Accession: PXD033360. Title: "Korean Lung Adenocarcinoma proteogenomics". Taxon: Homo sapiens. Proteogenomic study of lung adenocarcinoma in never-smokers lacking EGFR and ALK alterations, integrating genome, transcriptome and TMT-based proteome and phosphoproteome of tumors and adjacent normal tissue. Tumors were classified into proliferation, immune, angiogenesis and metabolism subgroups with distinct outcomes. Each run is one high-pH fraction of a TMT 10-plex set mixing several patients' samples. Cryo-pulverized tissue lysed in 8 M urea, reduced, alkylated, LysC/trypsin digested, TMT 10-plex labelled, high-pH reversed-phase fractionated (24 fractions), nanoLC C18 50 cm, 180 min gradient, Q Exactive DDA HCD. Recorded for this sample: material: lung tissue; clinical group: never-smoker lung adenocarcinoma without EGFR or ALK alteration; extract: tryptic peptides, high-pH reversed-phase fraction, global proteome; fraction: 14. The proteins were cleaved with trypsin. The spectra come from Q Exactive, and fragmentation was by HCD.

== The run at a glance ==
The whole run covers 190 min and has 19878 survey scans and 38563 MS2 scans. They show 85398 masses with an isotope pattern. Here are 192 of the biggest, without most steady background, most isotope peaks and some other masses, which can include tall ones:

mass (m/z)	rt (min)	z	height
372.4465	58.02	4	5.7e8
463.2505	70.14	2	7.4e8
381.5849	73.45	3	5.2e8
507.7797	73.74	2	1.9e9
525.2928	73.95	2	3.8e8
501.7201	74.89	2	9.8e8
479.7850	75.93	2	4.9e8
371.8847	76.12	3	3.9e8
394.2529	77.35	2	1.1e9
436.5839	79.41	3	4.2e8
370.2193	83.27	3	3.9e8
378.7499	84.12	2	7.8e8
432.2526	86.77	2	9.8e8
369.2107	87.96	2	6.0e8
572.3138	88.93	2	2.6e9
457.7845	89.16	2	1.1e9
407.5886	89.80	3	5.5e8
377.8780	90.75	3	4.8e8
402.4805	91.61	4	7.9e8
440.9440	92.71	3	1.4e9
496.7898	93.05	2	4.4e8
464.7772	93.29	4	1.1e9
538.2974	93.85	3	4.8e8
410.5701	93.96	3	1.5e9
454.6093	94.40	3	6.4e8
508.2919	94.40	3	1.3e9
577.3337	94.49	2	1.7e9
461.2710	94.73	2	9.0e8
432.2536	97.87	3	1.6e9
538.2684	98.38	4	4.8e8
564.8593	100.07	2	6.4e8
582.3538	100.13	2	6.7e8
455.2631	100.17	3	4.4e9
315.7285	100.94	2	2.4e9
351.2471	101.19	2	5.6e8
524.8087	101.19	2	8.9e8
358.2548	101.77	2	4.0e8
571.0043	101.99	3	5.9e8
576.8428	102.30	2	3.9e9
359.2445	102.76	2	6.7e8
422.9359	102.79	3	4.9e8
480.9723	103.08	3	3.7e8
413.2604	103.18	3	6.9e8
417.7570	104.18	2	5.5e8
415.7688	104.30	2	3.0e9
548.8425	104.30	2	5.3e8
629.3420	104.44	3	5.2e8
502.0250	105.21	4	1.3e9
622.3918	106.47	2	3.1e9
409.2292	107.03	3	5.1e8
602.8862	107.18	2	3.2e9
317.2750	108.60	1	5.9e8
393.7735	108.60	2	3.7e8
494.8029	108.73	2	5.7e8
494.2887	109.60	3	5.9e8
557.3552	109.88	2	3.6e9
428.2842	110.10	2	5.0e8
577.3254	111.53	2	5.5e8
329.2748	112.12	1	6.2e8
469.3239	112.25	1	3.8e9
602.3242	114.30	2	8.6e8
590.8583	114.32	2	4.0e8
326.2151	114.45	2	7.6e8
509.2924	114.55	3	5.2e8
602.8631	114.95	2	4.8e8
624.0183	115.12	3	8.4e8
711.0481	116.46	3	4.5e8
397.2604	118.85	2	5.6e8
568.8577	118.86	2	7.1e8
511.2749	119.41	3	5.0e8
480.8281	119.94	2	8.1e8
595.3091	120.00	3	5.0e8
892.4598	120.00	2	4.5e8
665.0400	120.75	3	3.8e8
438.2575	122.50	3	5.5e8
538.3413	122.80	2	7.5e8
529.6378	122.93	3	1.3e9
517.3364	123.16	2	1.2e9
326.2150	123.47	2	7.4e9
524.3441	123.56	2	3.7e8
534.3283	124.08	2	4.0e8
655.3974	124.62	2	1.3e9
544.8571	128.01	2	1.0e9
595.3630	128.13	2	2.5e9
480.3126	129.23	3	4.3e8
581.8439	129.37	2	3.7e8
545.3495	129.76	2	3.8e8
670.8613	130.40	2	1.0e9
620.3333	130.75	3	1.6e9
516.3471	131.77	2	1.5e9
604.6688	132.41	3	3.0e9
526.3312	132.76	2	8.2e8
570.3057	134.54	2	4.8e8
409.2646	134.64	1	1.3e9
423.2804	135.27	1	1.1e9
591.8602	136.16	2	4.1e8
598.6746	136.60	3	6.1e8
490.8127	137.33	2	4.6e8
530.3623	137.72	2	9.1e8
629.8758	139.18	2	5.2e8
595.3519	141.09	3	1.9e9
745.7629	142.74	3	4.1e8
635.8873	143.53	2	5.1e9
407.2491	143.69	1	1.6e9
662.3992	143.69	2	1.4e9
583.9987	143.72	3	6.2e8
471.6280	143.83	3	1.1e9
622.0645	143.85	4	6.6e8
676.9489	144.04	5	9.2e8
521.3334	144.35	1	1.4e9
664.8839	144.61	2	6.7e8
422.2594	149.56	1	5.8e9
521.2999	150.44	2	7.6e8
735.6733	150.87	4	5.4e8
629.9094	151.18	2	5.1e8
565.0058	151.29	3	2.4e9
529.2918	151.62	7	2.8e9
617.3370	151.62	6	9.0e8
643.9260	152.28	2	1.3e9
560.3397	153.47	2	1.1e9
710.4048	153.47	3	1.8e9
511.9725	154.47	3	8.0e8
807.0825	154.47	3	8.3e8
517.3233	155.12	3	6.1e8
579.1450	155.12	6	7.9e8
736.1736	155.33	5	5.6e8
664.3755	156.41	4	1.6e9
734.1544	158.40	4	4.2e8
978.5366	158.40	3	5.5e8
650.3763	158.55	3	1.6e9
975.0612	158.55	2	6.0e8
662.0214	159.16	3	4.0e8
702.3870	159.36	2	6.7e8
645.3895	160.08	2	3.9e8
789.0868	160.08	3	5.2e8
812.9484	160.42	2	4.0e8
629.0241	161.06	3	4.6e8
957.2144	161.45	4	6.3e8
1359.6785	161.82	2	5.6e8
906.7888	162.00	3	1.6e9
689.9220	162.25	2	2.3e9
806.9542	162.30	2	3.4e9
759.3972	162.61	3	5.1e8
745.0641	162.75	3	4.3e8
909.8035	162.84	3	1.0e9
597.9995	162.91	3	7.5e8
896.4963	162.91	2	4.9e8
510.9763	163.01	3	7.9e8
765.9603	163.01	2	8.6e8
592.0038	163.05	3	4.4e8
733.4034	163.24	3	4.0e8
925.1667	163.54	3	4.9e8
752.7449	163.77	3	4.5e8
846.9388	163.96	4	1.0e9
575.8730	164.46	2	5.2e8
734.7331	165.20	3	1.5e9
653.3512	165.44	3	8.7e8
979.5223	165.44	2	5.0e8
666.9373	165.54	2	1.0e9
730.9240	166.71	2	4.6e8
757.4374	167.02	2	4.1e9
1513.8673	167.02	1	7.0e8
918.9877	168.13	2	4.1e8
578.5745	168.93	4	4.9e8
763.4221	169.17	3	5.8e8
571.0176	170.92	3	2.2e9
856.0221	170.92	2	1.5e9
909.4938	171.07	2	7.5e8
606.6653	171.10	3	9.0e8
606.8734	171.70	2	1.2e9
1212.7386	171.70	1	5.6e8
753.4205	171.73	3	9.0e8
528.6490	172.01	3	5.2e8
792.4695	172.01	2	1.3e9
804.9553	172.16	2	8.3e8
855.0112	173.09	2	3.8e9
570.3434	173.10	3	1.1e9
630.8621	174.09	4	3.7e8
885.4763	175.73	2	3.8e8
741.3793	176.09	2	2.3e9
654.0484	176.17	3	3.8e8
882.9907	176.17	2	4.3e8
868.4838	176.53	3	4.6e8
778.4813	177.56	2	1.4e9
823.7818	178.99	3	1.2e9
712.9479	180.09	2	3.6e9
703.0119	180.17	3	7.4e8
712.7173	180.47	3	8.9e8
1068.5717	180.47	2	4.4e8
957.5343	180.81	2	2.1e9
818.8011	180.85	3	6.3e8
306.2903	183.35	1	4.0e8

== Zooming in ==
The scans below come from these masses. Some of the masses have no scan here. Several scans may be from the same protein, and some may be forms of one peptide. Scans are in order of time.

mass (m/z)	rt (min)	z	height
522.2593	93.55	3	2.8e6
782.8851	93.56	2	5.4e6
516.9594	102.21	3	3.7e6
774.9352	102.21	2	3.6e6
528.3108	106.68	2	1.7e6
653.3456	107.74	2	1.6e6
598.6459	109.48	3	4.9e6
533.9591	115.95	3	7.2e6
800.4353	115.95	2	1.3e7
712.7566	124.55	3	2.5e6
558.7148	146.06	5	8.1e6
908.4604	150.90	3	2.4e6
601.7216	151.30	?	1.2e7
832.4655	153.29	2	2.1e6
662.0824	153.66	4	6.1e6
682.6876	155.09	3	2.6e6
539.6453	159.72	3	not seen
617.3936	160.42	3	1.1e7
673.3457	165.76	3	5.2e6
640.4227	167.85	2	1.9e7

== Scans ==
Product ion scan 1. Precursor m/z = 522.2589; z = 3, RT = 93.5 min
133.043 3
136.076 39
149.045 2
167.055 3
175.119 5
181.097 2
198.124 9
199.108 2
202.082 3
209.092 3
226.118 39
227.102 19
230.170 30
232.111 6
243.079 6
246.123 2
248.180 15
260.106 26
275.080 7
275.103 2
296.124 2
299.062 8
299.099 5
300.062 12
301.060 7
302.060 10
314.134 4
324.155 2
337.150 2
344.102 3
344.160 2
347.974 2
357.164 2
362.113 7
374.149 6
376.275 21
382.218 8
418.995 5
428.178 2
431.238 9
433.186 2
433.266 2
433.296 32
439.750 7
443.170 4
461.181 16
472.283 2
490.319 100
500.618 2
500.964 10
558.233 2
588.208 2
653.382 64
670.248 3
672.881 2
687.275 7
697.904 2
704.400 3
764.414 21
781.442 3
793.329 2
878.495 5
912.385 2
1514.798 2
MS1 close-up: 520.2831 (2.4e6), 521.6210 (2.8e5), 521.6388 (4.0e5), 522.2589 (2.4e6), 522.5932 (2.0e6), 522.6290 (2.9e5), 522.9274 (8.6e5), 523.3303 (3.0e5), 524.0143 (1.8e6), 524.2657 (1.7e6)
Potential peptides:
1) VC(cam)NSPEPQYGGK(tmt) (0.99)
Fragment assignments: 490.319 [y3], 653.382 [y4], 136.076 [immonium Y], 226.118 [int(PQ)], 433.296 [y2], 230.170 [tag ion], 260.106 [b2], 764.414 [y5-NH3], 376.275 [y1], 227.102 [int(PE)], 461.181 [b4], 431.238 [y6-NH3²⁺], 198.124 [int(PQ-CO)], 275.080 [int(C(cam)N)], 362.113 [int(C(cam)NS)], 687.275 [b6], 439.750 [y6²⁺], 232.111 [a2], 374.149 [b3], 878.495 [y6], 314.134 [int(SPE)], 443.170 [b4-H2O], 209.092 [int(PE-H2O)], 781.442 [y5], 670.248 [b6-NH3], 202.082 [int(NS)], 133.043 [immonium C(cam)], 344.102 [int(C(cam)NS-H2O)], 428.178 [int(NSPE)], 296.124 [int(SPE-H2O)], 324.155 [int(PEP)], 199.108 [int(PE-CO)], 912.385 [b8], 558.233 [b5], 433.186 [a4]

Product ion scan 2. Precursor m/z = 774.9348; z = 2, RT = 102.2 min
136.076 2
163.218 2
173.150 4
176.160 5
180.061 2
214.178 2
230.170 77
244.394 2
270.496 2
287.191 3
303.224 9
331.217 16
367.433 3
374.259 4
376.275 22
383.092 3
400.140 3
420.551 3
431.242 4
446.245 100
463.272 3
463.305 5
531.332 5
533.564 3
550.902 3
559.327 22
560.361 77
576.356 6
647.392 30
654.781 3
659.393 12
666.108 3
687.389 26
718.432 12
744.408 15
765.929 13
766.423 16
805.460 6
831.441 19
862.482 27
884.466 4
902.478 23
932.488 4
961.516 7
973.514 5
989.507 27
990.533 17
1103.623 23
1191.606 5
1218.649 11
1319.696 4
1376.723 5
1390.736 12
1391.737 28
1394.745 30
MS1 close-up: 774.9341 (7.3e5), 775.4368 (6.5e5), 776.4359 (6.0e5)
Potential peptides:
1) (tmt)-TDLQGSASPSK(tmt) (0.99)
Fragment assignments: 446.245 [b2], 560.361 [y3], 230.170 [tag ion], 647.392 [y4], 862.482 [y7], 989.507 [b8], 687.389 [b4], 902.478 [b7], 1103.623 [y9], 376.275 [y1], 559.327 [b3], 831.441 [b6], 990.533 [y8], 766.423 [precursor-NH3²⁺], 331.217 [b1], 744.408 [b5], 765.929 [precursor-H2O²⁺], 659.393 [a4], 718.432 [y5], 1218.649 [y10], 303.224 [a1], 961.516 [a8], 805.460 [y6], 531.332 [a3], 463.305 [y2], 973.514 [y8-NH3], 884.466 [b7-H2O]

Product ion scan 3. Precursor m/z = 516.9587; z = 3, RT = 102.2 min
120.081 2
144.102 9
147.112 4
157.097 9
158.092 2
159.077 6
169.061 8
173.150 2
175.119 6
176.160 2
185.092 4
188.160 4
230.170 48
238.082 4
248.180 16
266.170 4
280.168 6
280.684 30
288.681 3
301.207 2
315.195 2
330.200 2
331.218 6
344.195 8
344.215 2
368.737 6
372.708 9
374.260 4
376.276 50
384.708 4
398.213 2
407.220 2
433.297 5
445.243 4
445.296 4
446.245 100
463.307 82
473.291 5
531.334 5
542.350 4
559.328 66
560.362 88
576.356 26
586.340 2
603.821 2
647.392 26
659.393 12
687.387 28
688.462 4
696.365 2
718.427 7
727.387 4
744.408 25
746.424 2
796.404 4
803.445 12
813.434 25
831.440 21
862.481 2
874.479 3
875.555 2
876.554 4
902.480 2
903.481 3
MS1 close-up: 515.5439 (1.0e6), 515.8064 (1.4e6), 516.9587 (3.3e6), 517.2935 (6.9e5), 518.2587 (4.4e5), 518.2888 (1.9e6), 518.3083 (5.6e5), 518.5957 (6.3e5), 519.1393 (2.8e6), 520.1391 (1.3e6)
Same neutral mass as scan 2, at another charge and at about the same time. Recurring here: scan 2's b6, b7, y1, y2, y3, y4, y5 and y7.
Potential peptides:
1) (tmt)-TDLQGSASPSK(tmt) (0.99)
Fragment assignments: 446.245 [b2], 560.362 [y3], 463.307 [y2], 559.328 [b3], 376.276 [y1], 230.170 [tag ion], 280.684 [y3²⁺], 687.387 [b4], 647.392 [y4], 813.434 [b6-H2O], 744.408 [b5], 831.440 [b6], 803.445 [a6], 659.393 [a4], 157.097 [int(SP-CO)], 718.427 [y5], 331.218 [b1], 159.077 [int(SA)], 531.334 [a3], 185.092 [int(SP)], 445.296 [y2-H2O], 727.387 [b5-NH3], 542.350 [y3-H2O], 874.479 [a7], 902.480 [b7], 862.481 [y7], 315.195 [y4-H2O²⁺]

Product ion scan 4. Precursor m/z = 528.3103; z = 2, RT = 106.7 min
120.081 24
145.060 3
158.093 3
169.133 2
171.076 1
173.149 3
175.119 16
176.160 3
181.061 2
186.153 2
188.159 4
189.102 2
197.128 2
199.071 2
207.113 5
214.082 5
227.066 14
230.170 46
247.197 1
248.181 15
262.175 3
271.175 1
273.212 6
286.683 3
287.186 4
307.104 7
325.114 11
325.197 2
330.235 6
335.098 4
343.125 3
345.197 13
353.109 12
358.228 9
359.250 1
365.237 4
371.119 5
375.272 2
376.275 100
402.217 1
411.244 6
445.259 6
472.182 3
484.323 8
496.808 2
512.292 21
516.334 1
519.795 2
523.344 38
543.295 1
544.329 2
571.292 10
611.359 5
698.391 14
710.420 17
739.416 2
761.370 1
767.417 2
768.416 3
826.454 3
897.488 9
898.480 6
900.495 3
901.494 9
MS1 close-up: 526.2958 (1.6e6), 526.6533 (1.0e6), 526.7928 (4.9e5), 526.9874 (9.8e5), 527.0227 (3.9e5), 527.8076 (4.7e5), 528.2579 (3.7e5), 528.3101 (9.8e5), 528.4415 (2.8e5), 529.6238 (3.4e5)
Potential peptides:
1) (tmt)-QSVSHIR (0.98)
Fragment assignments: 230.170 [tag ion], 512.292 [y4], 175.119 [y1], 698.391 [y6], 358.228 [b1], 330.235 [a1], 445.259 [b2], 611.359 [y5], 768.416 [b5], 158.093 [y1-NH3], 519.795 [precursor-NH3²⁺], 544.329 [b3], 271.175 [y2-NH3], 516.334 [a3]

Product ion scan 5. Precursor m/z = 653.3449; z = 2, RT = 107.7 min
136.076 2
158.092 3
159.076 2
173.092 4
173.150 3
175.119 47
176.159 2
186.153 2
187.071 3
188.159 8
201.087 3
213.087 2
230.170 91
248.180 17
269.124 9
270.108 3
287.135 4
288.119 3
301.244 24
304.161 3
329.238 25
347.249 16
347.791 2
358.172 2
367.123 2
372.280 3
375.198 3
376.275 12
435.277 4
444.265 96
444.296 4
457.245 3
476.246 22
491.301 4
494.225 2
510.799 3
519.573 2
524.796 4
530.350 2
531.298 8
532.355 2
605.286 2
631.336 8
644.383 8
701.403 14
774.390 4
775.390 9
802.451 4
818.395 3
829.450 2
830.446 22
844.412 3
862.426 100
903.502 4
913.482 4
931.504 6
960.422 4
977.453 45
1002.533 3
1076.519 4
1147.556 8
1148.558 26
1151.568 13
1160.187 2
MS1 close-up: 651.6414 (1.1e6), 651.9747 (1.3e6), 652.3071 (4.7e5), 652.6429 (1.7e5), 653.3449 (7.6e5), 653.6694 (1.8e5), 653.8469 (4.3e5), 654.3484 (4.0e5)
Potential peptides:
1) (tmt)-VN(deam)SLGETAER (0.99)
Fragment assignments: 862.426 [y8], 444.265 [b2], 230.170 [tag ion], 175.119 [y1], 977.453 [y9], 329.238 [b1], 301.244 [a1], 830.446 [b6], 476.246 [y4], 701.403 [b5], 775.390 [y7], 531.298 [b3], 644.383 [b4], 287.135 [y2-NH3], 960.422 [y9-NH3], 173.092 [int(TA)], 802.451 [a6], 913.482 [b7-H2O], 375.198 [y3], 158.092 [y1-NH3], 844.412 [y8-H2O], 187.071 [int(GE)], 201.087 [int(AE)], 1002.533 [b8], 304.161 [y2], 270.108 [int(GET-H2O)], 288.119 [int(GET)], 159.076 [int(GE-CO)], 605.286 [y5], 358.172 [y3-NH3]

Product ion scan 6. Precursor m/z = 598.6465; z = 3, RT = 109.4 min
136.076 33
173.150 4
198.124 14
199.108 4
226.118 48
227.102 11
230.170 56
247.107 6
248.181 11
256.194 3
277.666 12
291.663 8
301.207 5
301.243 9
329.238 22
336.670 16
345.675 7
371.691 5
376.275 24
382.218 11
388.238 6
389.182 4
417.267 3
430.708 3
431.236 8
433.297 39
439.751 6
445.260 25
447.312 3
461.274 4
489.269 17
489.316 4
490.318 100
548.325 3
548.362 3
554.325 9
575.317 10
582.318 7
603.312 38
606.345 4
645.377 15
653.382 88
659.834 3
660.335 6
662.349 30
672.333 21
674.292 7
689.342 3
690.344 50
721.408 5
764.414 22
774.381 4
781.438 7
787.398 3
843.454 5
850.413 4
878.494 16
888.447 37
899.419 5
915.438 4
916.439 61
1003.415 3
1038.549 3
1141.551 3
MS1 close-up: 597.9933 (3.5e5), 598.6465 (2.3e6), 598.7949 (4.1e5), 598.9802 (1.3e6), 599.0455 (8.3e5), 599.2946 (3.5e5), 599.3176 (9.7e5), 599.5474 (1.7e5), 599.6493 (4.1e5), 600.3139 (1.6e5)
Relative to scan 1, this peptide measures about 229.16 Da heavier. Recurring here: scan 1's y1, y2, y3, y4, y5, y6 and y6²⁺. Shifted by that mass: that scan's b2 to 489.269, b3 to 603.312, b4 to 690.344, b5 to 787.398, b6 to 916.439.
Potential peptides:
1) (tmt)-VC(cam)NSPEPQYGGK(tmt) (0.99)
Fragment assignments: 490.318 [y3], 653.382 [y4], 916.439 [b6], 230.170 [tag ion], 690.344 [b4], 226.118 [int(PQ)], 433.297 [y2], 603.312 [b3], 888.447 [a6], 136.076 [immonium Y], 662.349 [a4], 376.275 [y1], 764.414 [y5-NH3], 329.238 [b1], 672.333 [b4-H2O], 489.269 [b2], 878.494 [y6], 198.124 [int(PQ-CO)], 227.102 [int(PE)], 575.317 [a3], 301.243 [a1], 431.236 [y6-NH3²⁺], 781.438 [y5], 439.751 [y6²⁺], 899.419 [b6-NH3], 389.182 [int(PQY)], 199.108 [int(PE-CO)], 461.274 [a2], 1141.551 [b8], 787.398 [b5]

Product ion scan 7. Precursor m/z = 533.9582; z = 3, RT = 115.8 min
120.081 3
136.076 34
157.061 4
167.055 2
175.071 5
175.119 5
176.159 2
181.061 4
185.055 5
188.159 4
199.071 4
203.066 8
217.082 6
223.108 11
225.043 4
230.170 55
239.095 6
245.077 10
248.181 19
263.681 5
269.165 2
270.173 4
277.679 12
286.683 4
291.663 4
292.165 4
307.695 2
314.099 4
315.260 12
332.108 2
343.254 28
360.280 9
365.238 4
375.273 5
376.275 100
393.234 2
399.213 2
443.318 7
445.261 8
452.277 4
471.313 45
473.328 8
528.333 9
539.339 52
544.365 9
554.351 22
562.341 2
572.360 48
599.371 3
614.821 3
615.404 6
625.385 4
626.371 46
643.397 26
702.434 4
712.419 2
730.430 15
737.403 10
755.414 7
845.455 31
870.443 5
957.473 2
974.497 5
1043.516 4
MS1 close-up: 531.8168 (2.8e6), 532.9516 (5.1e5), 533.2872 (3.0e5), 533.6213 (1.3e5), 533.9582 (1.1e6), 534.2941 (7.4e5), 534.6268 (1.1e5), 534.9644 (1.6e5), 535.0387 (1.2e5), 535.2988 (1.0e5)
Potential peptides:
1) (tmt)-LQTASDESYK(tmt) (0.99)
Fragment assignments: 376.275 [y1], 230.170 [tag ion], 539.339 [y2], 572.360 [b3], 626.371 [y3], 471.313 [b2], 136.076 [immonium Y], 845.455 [b6], 343.254 [b1], 643.397 [b4], 554.351 [b3-H2O], 730.430 [b5], 315.260 [a1], 737.403 [y4-H2O], 245.077 [int(DE)], 544.365 [a3], 203.066 [int(SD)], 443.318 [a2], 755.414 [y4], 615.404 [a4], 217.082 [int(ES)], 185.055 [int(SD-H2O)], 974.497 [b7], 175.071 [int(SD-CO)], 870.443 [y5], 625.385 [b4-H2O], 314.099 [int(SDE-H2O)], 1043.516 [b8-H2O], 270.173 [y2²⁺], 702.434 [a5], 199.071 [int(ES-H2O)], 957.473 [y6], 712.419 [b5-H2O], 332.108 [int(SDE)]

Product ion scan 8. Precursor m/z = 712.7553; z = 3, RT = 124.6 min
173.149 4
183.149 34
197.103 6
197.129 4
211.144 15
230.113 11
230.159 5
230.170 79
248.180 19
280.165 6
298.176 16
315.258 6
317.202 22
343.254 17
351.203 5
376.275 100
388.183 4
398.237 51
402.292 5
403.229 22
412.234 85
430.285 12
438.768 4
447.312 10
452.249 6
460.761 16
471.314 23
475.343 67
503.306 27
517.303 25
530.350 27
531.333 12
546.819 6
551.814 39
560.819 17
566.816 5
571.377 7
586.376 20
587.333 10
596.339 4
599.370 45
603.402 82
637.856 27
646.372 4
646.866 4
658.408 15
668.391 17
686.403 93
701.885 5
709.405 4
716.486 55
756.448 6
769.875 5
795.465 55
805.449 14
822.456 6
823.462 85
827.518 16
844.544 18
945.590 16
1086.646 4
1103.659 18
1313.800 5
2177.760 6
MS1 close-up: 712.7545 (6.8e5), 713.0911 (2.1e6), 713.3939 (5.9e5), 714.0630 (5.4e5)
Potential peptides:
1) (tmt)-LQQSHPLSATQIQVK(tmt) (0.99)
Fragment assignments: 376.275 [y1], 686.403 [b4], 823.462 [b5], 412.234 [b5²⁺], 603.402 [y3], 230.170 [tag ion], 475.343 [y2], 795.465 [a5], 716.486 [y4], 599.370 [b3], 551.814 [b8-H2O²⁺], 183.149 [int(PL-CO)], 637.856 [b10-H2O²⁺], 517.303 [b7²⁺], 471.314 [b2], 403.229 [b5-H2O²⁺], 586.376 [y3-NH3], 844.544 [y5], 1103.659 [y8], 343.254 [b1], 560.819 [b8²⁺], 668.391 [b4-H2O], 298.176 [int(PLS)], 945.590 [y6], 460.761 [b6²⁺], 827.518 [y5-NH3], 658.408 [a4], 211.144 [int(PL)], 805.449 [b5-H2O], 230.113 [int(TQ)], 587.333 [b9-H2O²⁺], 571.377 [a3], 452.249 [b6-NH3²⁺], 822.456 [b13-H2O²⁺], 280.165 [int(PLS-H2O)], 315.258 [a1], 701.885 [b11-H2O²⁺], 1313.800 [y10], 646.866 [b10²⁺], 388.183 [int(SATQ)], 596.339 [b9²⁺]

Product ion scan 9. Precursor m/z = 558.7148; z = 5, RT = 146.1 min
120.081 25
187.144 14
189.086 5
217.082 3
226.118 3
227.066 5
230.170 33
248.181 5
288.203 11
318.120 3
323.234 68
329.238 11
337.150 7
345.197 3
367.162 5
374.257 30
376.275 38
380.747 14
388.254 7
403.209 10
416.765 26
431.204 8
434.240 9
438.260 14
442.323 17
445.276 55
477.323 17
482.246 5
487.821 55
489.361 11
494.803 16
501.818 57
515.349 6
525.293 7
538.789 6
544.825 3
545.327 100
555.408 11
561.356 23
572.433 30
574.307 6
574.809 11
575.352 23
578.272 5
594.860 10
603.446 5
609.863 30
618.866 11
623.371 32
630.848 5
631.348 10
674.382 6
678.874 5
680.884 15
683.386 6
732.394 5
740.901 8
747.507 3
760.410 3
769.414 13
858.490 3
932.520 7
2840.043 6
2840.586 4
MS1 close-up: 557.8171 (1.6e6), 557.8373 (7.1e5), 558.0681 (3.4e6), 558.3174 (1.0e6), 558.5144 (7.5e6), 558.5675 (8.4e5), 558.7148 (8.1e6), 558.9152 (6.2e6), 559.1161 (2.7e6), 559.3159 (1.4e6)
Potential peptides:
1) (tmt)-VLIM(ox)HGGLFSEDGVTLDDIRK(tmt) (0.90)
Fragment assignments: 545.327 [y7²⁺], 323.234 [y3²⁺], 376.275 [y1], 230.170 [tag ion], 623.371 [y9²⁺], 120.081 [immonium F], 442.323 [b2], 494.803 [y6²⁺], 680.884 [y10²⁺], 438.260 [y5²⁺], 380.747 [y4²⁺], 555.408 [b3], 329.238 [b1], 594.860 [y8²⁺], 515.349 [y2-NH3], 858.490 [y5-NH3]

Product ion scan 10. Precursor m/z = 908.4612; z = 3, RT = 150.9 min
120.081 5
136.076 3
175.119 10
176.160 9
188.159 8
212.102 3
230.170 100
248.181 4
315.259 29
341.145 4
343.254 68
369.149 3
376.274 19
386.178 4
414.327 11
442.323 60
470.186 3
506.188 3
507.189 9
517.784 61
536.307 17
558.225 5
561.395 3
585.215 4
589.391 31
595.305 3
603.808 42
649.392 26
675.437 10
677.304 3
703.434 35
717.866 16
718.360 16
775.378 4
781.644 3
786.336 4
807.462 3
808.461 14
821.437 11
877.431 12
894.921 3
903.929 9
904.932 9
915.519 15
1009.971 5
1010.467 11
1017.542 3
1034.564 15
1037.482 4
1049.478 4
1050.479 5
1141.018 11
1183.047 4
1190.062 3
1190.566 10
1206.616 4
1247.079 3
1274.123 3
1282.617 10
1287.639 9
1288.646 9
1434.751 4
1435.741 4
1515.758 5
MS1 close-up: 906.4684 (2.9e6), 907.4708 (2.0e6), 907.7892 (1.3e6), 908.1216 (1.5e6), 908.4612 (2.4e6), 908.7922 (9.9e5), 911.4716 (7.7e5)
Potential peptides:
1) (tmt)-LVFNPDQEDLDGDGRGDIC(cam)K(tmt) with an M+2 precursor (0.99)
Fragment assignments: 230.170 [tag ion], 343.254 [b1], 517.784 [y7²⁺], 442.323 [b2], 603.808 [y9²⁺], 703.434 [b4], 589.391 [b3], 315.259 [a1], 649.392 [y3], 376.274 [y1], 536.307 [y2], 717.866 [y11²⁺], 915.519 [b6], 1034.564 [y7], 1010.467 [y16²⁺ M+1], 414.327 [a2], 821.437 [y5], 675.437 [a4], 1190.566 [y19²⁺ M+1], 1288.646 [b9 M+1], 1287.639 [b9], 903.929 [y14²⁺], 1009.971 [y16²⁺], 1515.758 [b11], 120.081 [immonium F], 1206.616 [y9], 341.145 [int(PDQ)], 585.215 [int(PDQED)], 775.378 [y12²⁺], 386.178 [int(GDGR)], 561.395 [a3], 470.186 [int(PDQE)], 894.921 [y14-H2O²⁺], 1190.062 [y19²⁺], 1017.542 [y7-NH3], 212.102 [int(NP)]

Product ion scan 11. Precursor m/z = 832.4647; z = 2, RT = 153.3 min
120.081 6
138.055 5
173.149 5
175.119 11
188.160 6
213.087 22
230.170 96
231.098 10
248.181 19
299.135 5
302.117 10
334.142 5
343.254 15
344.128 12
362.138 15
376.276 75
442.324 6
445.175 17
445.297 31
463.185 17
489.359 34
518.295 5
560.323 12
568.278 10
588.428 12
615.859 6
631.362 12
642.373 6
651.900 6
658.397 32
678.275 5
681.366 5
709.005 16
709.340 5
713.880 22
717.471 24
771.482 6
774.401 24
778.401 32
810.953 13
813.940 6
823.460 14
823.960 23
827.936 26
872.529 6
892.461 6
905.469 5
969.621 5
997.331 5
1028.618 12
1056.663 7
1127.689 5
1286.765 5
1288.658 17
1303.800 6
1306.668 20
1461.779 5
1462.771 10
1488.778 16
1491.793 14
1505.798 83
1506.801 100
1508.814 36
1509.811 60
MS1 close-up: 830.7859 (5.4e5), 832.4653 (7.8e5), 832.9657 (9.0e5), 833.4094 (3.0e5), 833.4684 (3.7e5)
Potential peptides:
1) (ac)-TSMTQSLREVIK(tmt) (0.99)
Fragment assignments: 230.170 [tag ion], 376.276 [y1], 489.359 [y2], 717.471 [y4], 823.960 [precursor-NH3²⁺], 213.087 [b2-H2O], 445.175 [b4-H2O], 463.185 [b4], 1288.658 [b11], 362.138 [b3], 823.460 [precursor-H2O²⁺], 344.128 [b3-H2O], 588.428 [y3], 231.098 [b2], 1056.663 [y7-NH3], 651.900 [y9²⁺], 678.275 [b6], 334.142 [a3], 969.621 [y6-NH3]

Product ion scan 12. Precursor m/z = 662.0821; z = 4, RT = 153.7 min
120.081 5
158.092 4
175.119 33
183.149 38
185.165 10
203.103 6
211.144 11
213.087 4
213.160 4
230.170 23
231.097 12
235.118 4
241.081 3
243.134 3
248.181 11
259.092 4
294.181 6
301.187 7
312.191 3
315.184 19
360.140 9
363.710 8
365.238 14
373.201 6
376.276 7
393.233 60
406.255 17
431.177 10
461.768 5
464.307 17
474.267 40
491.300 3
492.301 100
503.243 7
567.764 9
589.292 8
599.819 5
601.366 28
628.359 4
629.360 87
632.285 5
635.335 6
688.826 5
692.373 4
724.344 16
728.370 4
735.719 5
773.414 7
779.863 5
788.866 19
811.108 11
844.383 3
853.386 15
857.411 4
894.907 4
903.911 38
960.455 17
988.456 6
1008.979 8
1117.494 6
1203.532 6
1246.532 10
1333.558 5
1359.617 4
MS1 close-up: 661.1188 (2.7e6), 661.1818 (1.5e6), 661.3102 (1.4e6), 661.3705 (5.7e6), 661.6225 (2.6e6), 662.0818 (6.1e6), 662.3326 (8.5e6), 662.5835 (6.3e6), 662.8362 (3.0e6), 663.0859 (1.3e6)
Potential peptides:
1) (tmt)-YVHPLTEEAIEEMERDGLER (0.99)
Fragment assignments: 492.301 [b2], 629.360 [b3], 393.233 [b1], 474.267 [y4], 903.911 [y15²⁺], 183.149 [int(PL-CO)], 175.119 [y1], 601.366 [a3], 230.170 [tag ion], 788.866 [y13²⁺], 315.184 [b3²⁺], 960.455 [y16²⁺], 464.307 [a2], 724.344 [y12²⁺], 853.386 [y14²⁺], 365.238 [a1], 231.097 [int(TE)], 211.144 [int(PL)], 431.177 [int(TEEA)], 1246.532 [y10-NH3], 360.140 [int(TEE)], 567.764 [y9²⁺], 1008.979 [y17²⁺], 589.292 [y5], 363.710 [b4²⁺], 503.243 [y8²⁺], 203.103 [int(TE-CO)], 1117.494 [y9-NH3], 635.335 [b9²⁺], 988.456 [y8-NH3], 373.201 [y6²⁺], 294.181 [int(PLT-H2O)], 688.826 [y11²⁺], 599.819 [b8²⁺], 461.768 [b6-H2O²⁺], 632.285 [y10²⁺], 779.863 [y13-H2O²⁺], 235.118 [int(HP)], 259.092 [int(EE)], 894.907 [y15-H2O²⁺], 857.411 [y7-NH3], 213.087 [int(TE-H2O)], 158.092 [y1-NH3], 728.370 [y6-NH3], 1359.617 [y11-NH3], 312.191 [int(PLT)], 241.081 [int(EE-H2O)], 844.383 [y14-H2O²⁺], 243.134 [int(IE)]

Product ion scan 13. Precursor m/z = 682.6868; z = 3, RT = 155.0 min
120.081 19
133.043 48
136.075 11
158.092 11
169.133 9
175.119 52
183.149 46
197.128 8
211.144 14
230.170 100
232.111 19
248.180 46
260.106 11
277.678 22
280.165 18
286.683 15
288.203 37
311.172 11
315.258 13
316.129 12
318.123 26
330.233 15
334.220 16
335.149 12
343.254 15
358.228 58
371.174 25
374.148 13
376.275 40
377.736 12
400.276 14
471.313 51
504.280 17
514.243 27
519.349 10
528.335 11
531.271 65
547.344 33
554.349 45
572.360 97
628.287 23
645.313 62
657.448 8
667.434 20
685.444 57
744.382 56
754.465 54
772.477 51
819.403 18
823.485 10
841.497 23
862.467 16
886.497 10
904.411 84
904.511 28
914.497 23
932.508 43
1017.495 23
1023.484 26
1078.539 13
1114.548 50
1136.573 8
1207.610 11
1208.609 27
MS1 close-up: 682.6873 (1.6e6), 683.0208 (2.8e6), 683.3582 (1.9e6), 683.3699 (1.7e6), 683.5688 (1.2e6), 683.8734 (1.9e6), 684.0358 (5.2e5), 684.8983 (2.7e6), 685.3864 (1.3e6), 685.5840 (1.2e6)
Potential peptides:
1) (tmt)-QLTLSC(cam)PLC(cam)VNPVC(cam)R (0.99)
Fragment assignments: 230.170 [tag ion], 572.360 [b3], 904.411 [y7], 531.271 [y4], 645.313 [y5], 358.228 [b1], 685.444 [b4], 744.382 [y6], 754.465 [b5-H2O], 175.119 [y1], 471.313 [b2], 772.477 [b5], 1114.548 [y9], 133.043 [immonium C(cam)], 183.149 [int(PL-CO)], 554.349 [b3-H2O], 932.508 [b6], 904.511 [a6], 514.243 [y4-NH3], 318.123 [y2-NH3], 371.174 [int(C(cam)PL)], 914.497 [b6-H2O], 628.287 [y5-NH3], 1017.495 [y8], 667.434 [b4-H2O], 232.111 [int(C(cam)V-CO)], 330.233 [a1], 211.144 [int(PL)], 374.148 [int(C(cam)VN)], 335.149 [y2], 260.106 [int(C(cam)V)], 158.092 [y1-NH3], 311.172 [int(VNP)], 169.133 [int(PV-CO)], 197.128 [int(PV)], 657.448 [a4]

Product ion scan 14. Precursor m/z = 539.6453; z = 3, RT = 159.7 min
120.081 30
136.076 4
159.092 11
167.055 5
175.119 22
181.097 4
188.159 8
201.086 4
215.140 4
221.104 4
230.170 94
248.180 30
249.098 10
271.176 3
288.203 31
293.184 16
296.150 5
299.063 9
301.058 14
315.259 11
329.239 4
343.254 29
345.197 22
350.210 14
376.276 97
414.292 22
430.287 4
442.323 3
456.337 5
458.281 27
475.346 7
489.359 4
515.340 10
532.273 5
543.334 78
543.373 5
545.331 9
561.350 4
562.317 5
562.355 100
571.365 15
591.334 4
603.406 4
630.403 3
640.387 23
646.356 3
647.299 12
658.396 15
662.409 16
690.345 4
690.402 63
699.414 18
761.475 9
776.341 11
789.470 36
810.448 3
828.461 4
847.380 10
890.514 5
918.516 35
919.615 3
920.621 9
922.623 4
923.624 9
Potential peptides:
1) (tmt)-LAQ(deam)FVEHWK(tmt) (0.99)
Fragment assignments: 562.355 [y2], 376.276 [y1], 230.170 [tag ion], 543.334 [b3], 690.402 [b4], 789.470 [b5], 918.516 [b6], 120.081 [immonium F], 343.254 [b1], 414.292 [b2], 699.414 [y3], 662.409 [a4], 350.210 [y3²⁺], 159.092 [immonium W], 315.259 [a1], 515.340 [a3], 545.331 [y2-NH3], 761.475 [a5], 890.514 [a6], 828.461 [y4], 201.086 [int(AQ(deam))], 810.448 [y4-H2O]

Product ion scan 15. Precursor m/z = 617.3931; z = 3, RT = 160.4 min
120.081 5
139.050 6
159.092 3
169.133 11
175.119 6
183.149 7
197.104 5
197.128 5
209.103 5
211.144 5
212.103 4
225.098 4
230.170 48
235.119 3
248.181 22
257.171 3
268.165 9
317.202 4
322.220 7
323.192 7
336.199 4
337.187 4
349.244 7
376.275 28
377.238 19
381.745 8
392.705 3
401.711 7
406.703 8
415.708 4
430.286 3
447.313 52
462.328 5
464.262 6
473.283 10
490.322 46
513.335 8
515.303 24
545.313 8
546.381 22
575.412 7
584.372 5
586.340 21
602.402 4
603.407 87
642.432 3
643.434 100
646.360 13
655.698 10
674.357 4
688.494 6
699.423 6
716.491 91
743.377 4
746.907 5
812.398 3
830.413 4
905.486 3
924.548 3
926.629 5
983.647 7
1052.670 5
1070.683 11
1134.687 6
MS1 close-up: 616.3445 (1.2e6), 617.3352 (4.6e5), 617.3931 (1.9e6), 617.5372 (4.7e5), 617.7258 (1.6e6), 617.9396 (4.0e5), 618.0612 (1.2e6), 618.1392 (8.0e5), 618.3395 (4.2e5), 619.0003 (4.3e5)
Potential peptides:
1) (tmt)-FLIIPLGSHPVAK(tmt) (0.99)
Fragment assignments: 643.434 [y4], 716.491 [b4], 603.407 [b3], 447.313 [y2], 230.170 [tag ion], 490.322 [b2], 376.275 [y1], 546.381 [y3], 377.238 [b1], 169.133 [int(PV-CO)], 1070.683 [b8], 268.165 [int(PLG)], 183.149 [int(IP-CO)], 575.412 [a3], 322.220 [y4²⁺], 983.647 [b7], 349.244 [a1], 688.494 [a4], 1134.687 [y9], 211.144 [int(IP)], 197.128 [int(PV)], 462.328 [a2], 197.104 [int(SH-CO)], 926.629 [b6], 1052.670 [b8-H2O], 120.081 [immonium F], 225.098 [int(SH)], 924.548 [y7], 430.286 [y2-NH3], 235.119 [int(HP)]

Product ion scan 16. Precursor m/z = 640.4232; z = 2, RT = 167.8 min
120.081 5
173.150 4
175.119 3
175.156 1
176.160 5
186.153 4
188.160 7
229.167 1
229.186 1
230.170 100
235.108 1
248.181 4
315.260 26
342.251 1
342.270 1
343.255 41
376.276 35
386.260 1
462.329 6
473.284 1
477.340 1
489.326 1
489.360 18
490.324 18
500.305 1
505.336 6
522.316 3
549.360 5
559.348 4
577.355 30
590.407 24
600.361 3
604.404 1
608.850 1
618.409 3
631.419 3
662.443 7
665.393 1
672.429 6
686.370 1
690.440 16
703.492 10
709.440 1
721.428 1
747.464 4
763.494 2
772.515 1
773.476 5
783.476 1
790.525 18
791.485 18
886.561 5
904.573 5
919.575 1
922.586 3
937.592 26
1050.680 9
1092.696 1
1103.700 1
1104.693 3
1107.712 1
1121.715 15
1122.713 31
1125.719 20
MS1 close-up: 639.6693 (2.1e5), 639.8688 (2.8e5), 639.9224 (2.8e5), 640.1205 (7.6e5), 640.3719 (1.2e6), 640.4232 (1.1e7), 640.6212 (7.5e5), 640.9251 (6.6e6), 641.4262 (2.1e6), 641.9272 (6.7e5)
Potential peptides:
1) (tmt)-LFSLTLK(tmt) (0.85)
2) (tmt)-LFSITLK(tmt) (0.05)
3) (tmt)-LFSLTIK(tmt) (0.05)
I/L variants: identical fragment masses.
Fragment assignments, assuming the first: 230.170 [tag ion], 343.255 [b1], 376.276 [y1], 577.355 [b3], 315.260 [a1], 937.592 [y6], 590.407 [y3], 791.485 [b5], 790.525 [y5], 490.324 [b2], 489.360 [y2], 690.440 [b4], 703.492 [y4], 662.443 [a4], 462.329 [a2], 672.429 [b4-H2O], 549.360 [a3], 773.476 [b5-H2O], 120.081 [immonium F], 904.573 [b6], 886.561 [b6-H2O], 559.348 [b3-H2O], 631.419 [precursor-H2O²⁺], 763.494 [a5], 919.575 [y6-H2O], 772.515 [y5-H2O], 235.108 [int(FS)]

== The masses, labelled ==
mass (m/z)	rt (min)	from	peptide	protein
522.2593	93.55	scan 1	VC(cam)NSPEPQYGGK(tmt)	THBS2
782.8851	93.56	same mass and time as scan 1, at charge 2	VC(cam)NSPEPQYGGK(tmt)	THBS2
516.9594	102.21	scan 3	(tmt)-TDLQGSASPSK(tmt)	PACS1
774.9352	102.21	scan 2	(tmt)-TDLQGSASPSK(tmt)	PACS1
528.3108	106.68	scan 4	(tmt)-QSVSHIR	TANGO6
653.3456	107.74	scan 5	(tmt)-VN(deam)SLGETAER	SPTAN1
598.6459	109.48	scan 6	(tmt)-VC(cam)NSPEPQYGGK(tmt)	THBS2
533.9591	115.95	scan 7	(tmt)-LQTASDESYK(tmt)	SPTAN1
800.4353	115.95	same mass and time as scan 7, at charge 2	(tmt)-LQTASDESYK(tmt)	SPTAN1
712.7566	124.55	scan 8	(tmt)-LQQSHPLSATQIQVK(tmt)	SPTAN1
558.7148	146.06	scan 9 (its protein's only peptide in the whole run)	(tmt)-VLIM(ox)HGGLFSEDGVTLDDIRK(tmt)	PPP5C (rests on one peptide)
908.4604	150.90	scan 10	(tmt)-LVFNPDQEDLDGDGRGDIC(cam)K(tmt) with an M+2 precursor	THBS2
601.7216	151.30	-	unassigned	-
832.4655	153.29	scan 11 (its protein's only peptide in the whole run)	(ac)-TSMTQSLREVIK(tmt)	ACOT13 (rests on one peptide)
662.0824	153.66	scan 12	(tmt)-YVHPLTEEAIEEMERDGLER	FECH
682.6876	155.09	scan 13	(tmt)-QLTLSC(cam)PLC(cam)VNPVC(cam)R	FECH
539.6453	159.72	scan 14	(tmt)-LAQ(deam)FVEHWK(tmt)	SPTAN1
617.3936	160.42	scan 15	(tmt)-FLIIPLGSHPVAK(tmt)	PACS1
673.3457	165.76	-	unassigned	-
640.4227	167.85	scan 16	(tmt)-LFSLTLK(tmt)	PACS1 (or a close relative)

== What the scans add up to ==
- Scans 1, 6 and 10: 2 peptides of Thrombospondin-2 (THBS2, P35442). These scans cover residues 520-531 and 914-933 of its 1172 residues.
- Scans 2, 3, 15 and 16: 3 peptides of Phosphofurin acidic cluster sorting protein 1 (PACS1, Q6VY07). These scans cover residues 120-126, 488-498 and 659-671 of its 963 residues. 1 of the peptides could also come from a close relative.
- Scans 5, 7, 8 and 14: 4 peptides of Spectrin alpha chain, non-erythrocytic 1 (SPTAN1, Q13813). These scans cover residues 321-335, 1289-1298, 1571-1580 and 1845-1853 of its 2472 residues.
- Scans 12 and 13: 2 peptides of Ferrochelatase, mitochondrial (FECH, P22830). These scans cover residues 165-184 and 398-412 of its 423 residues.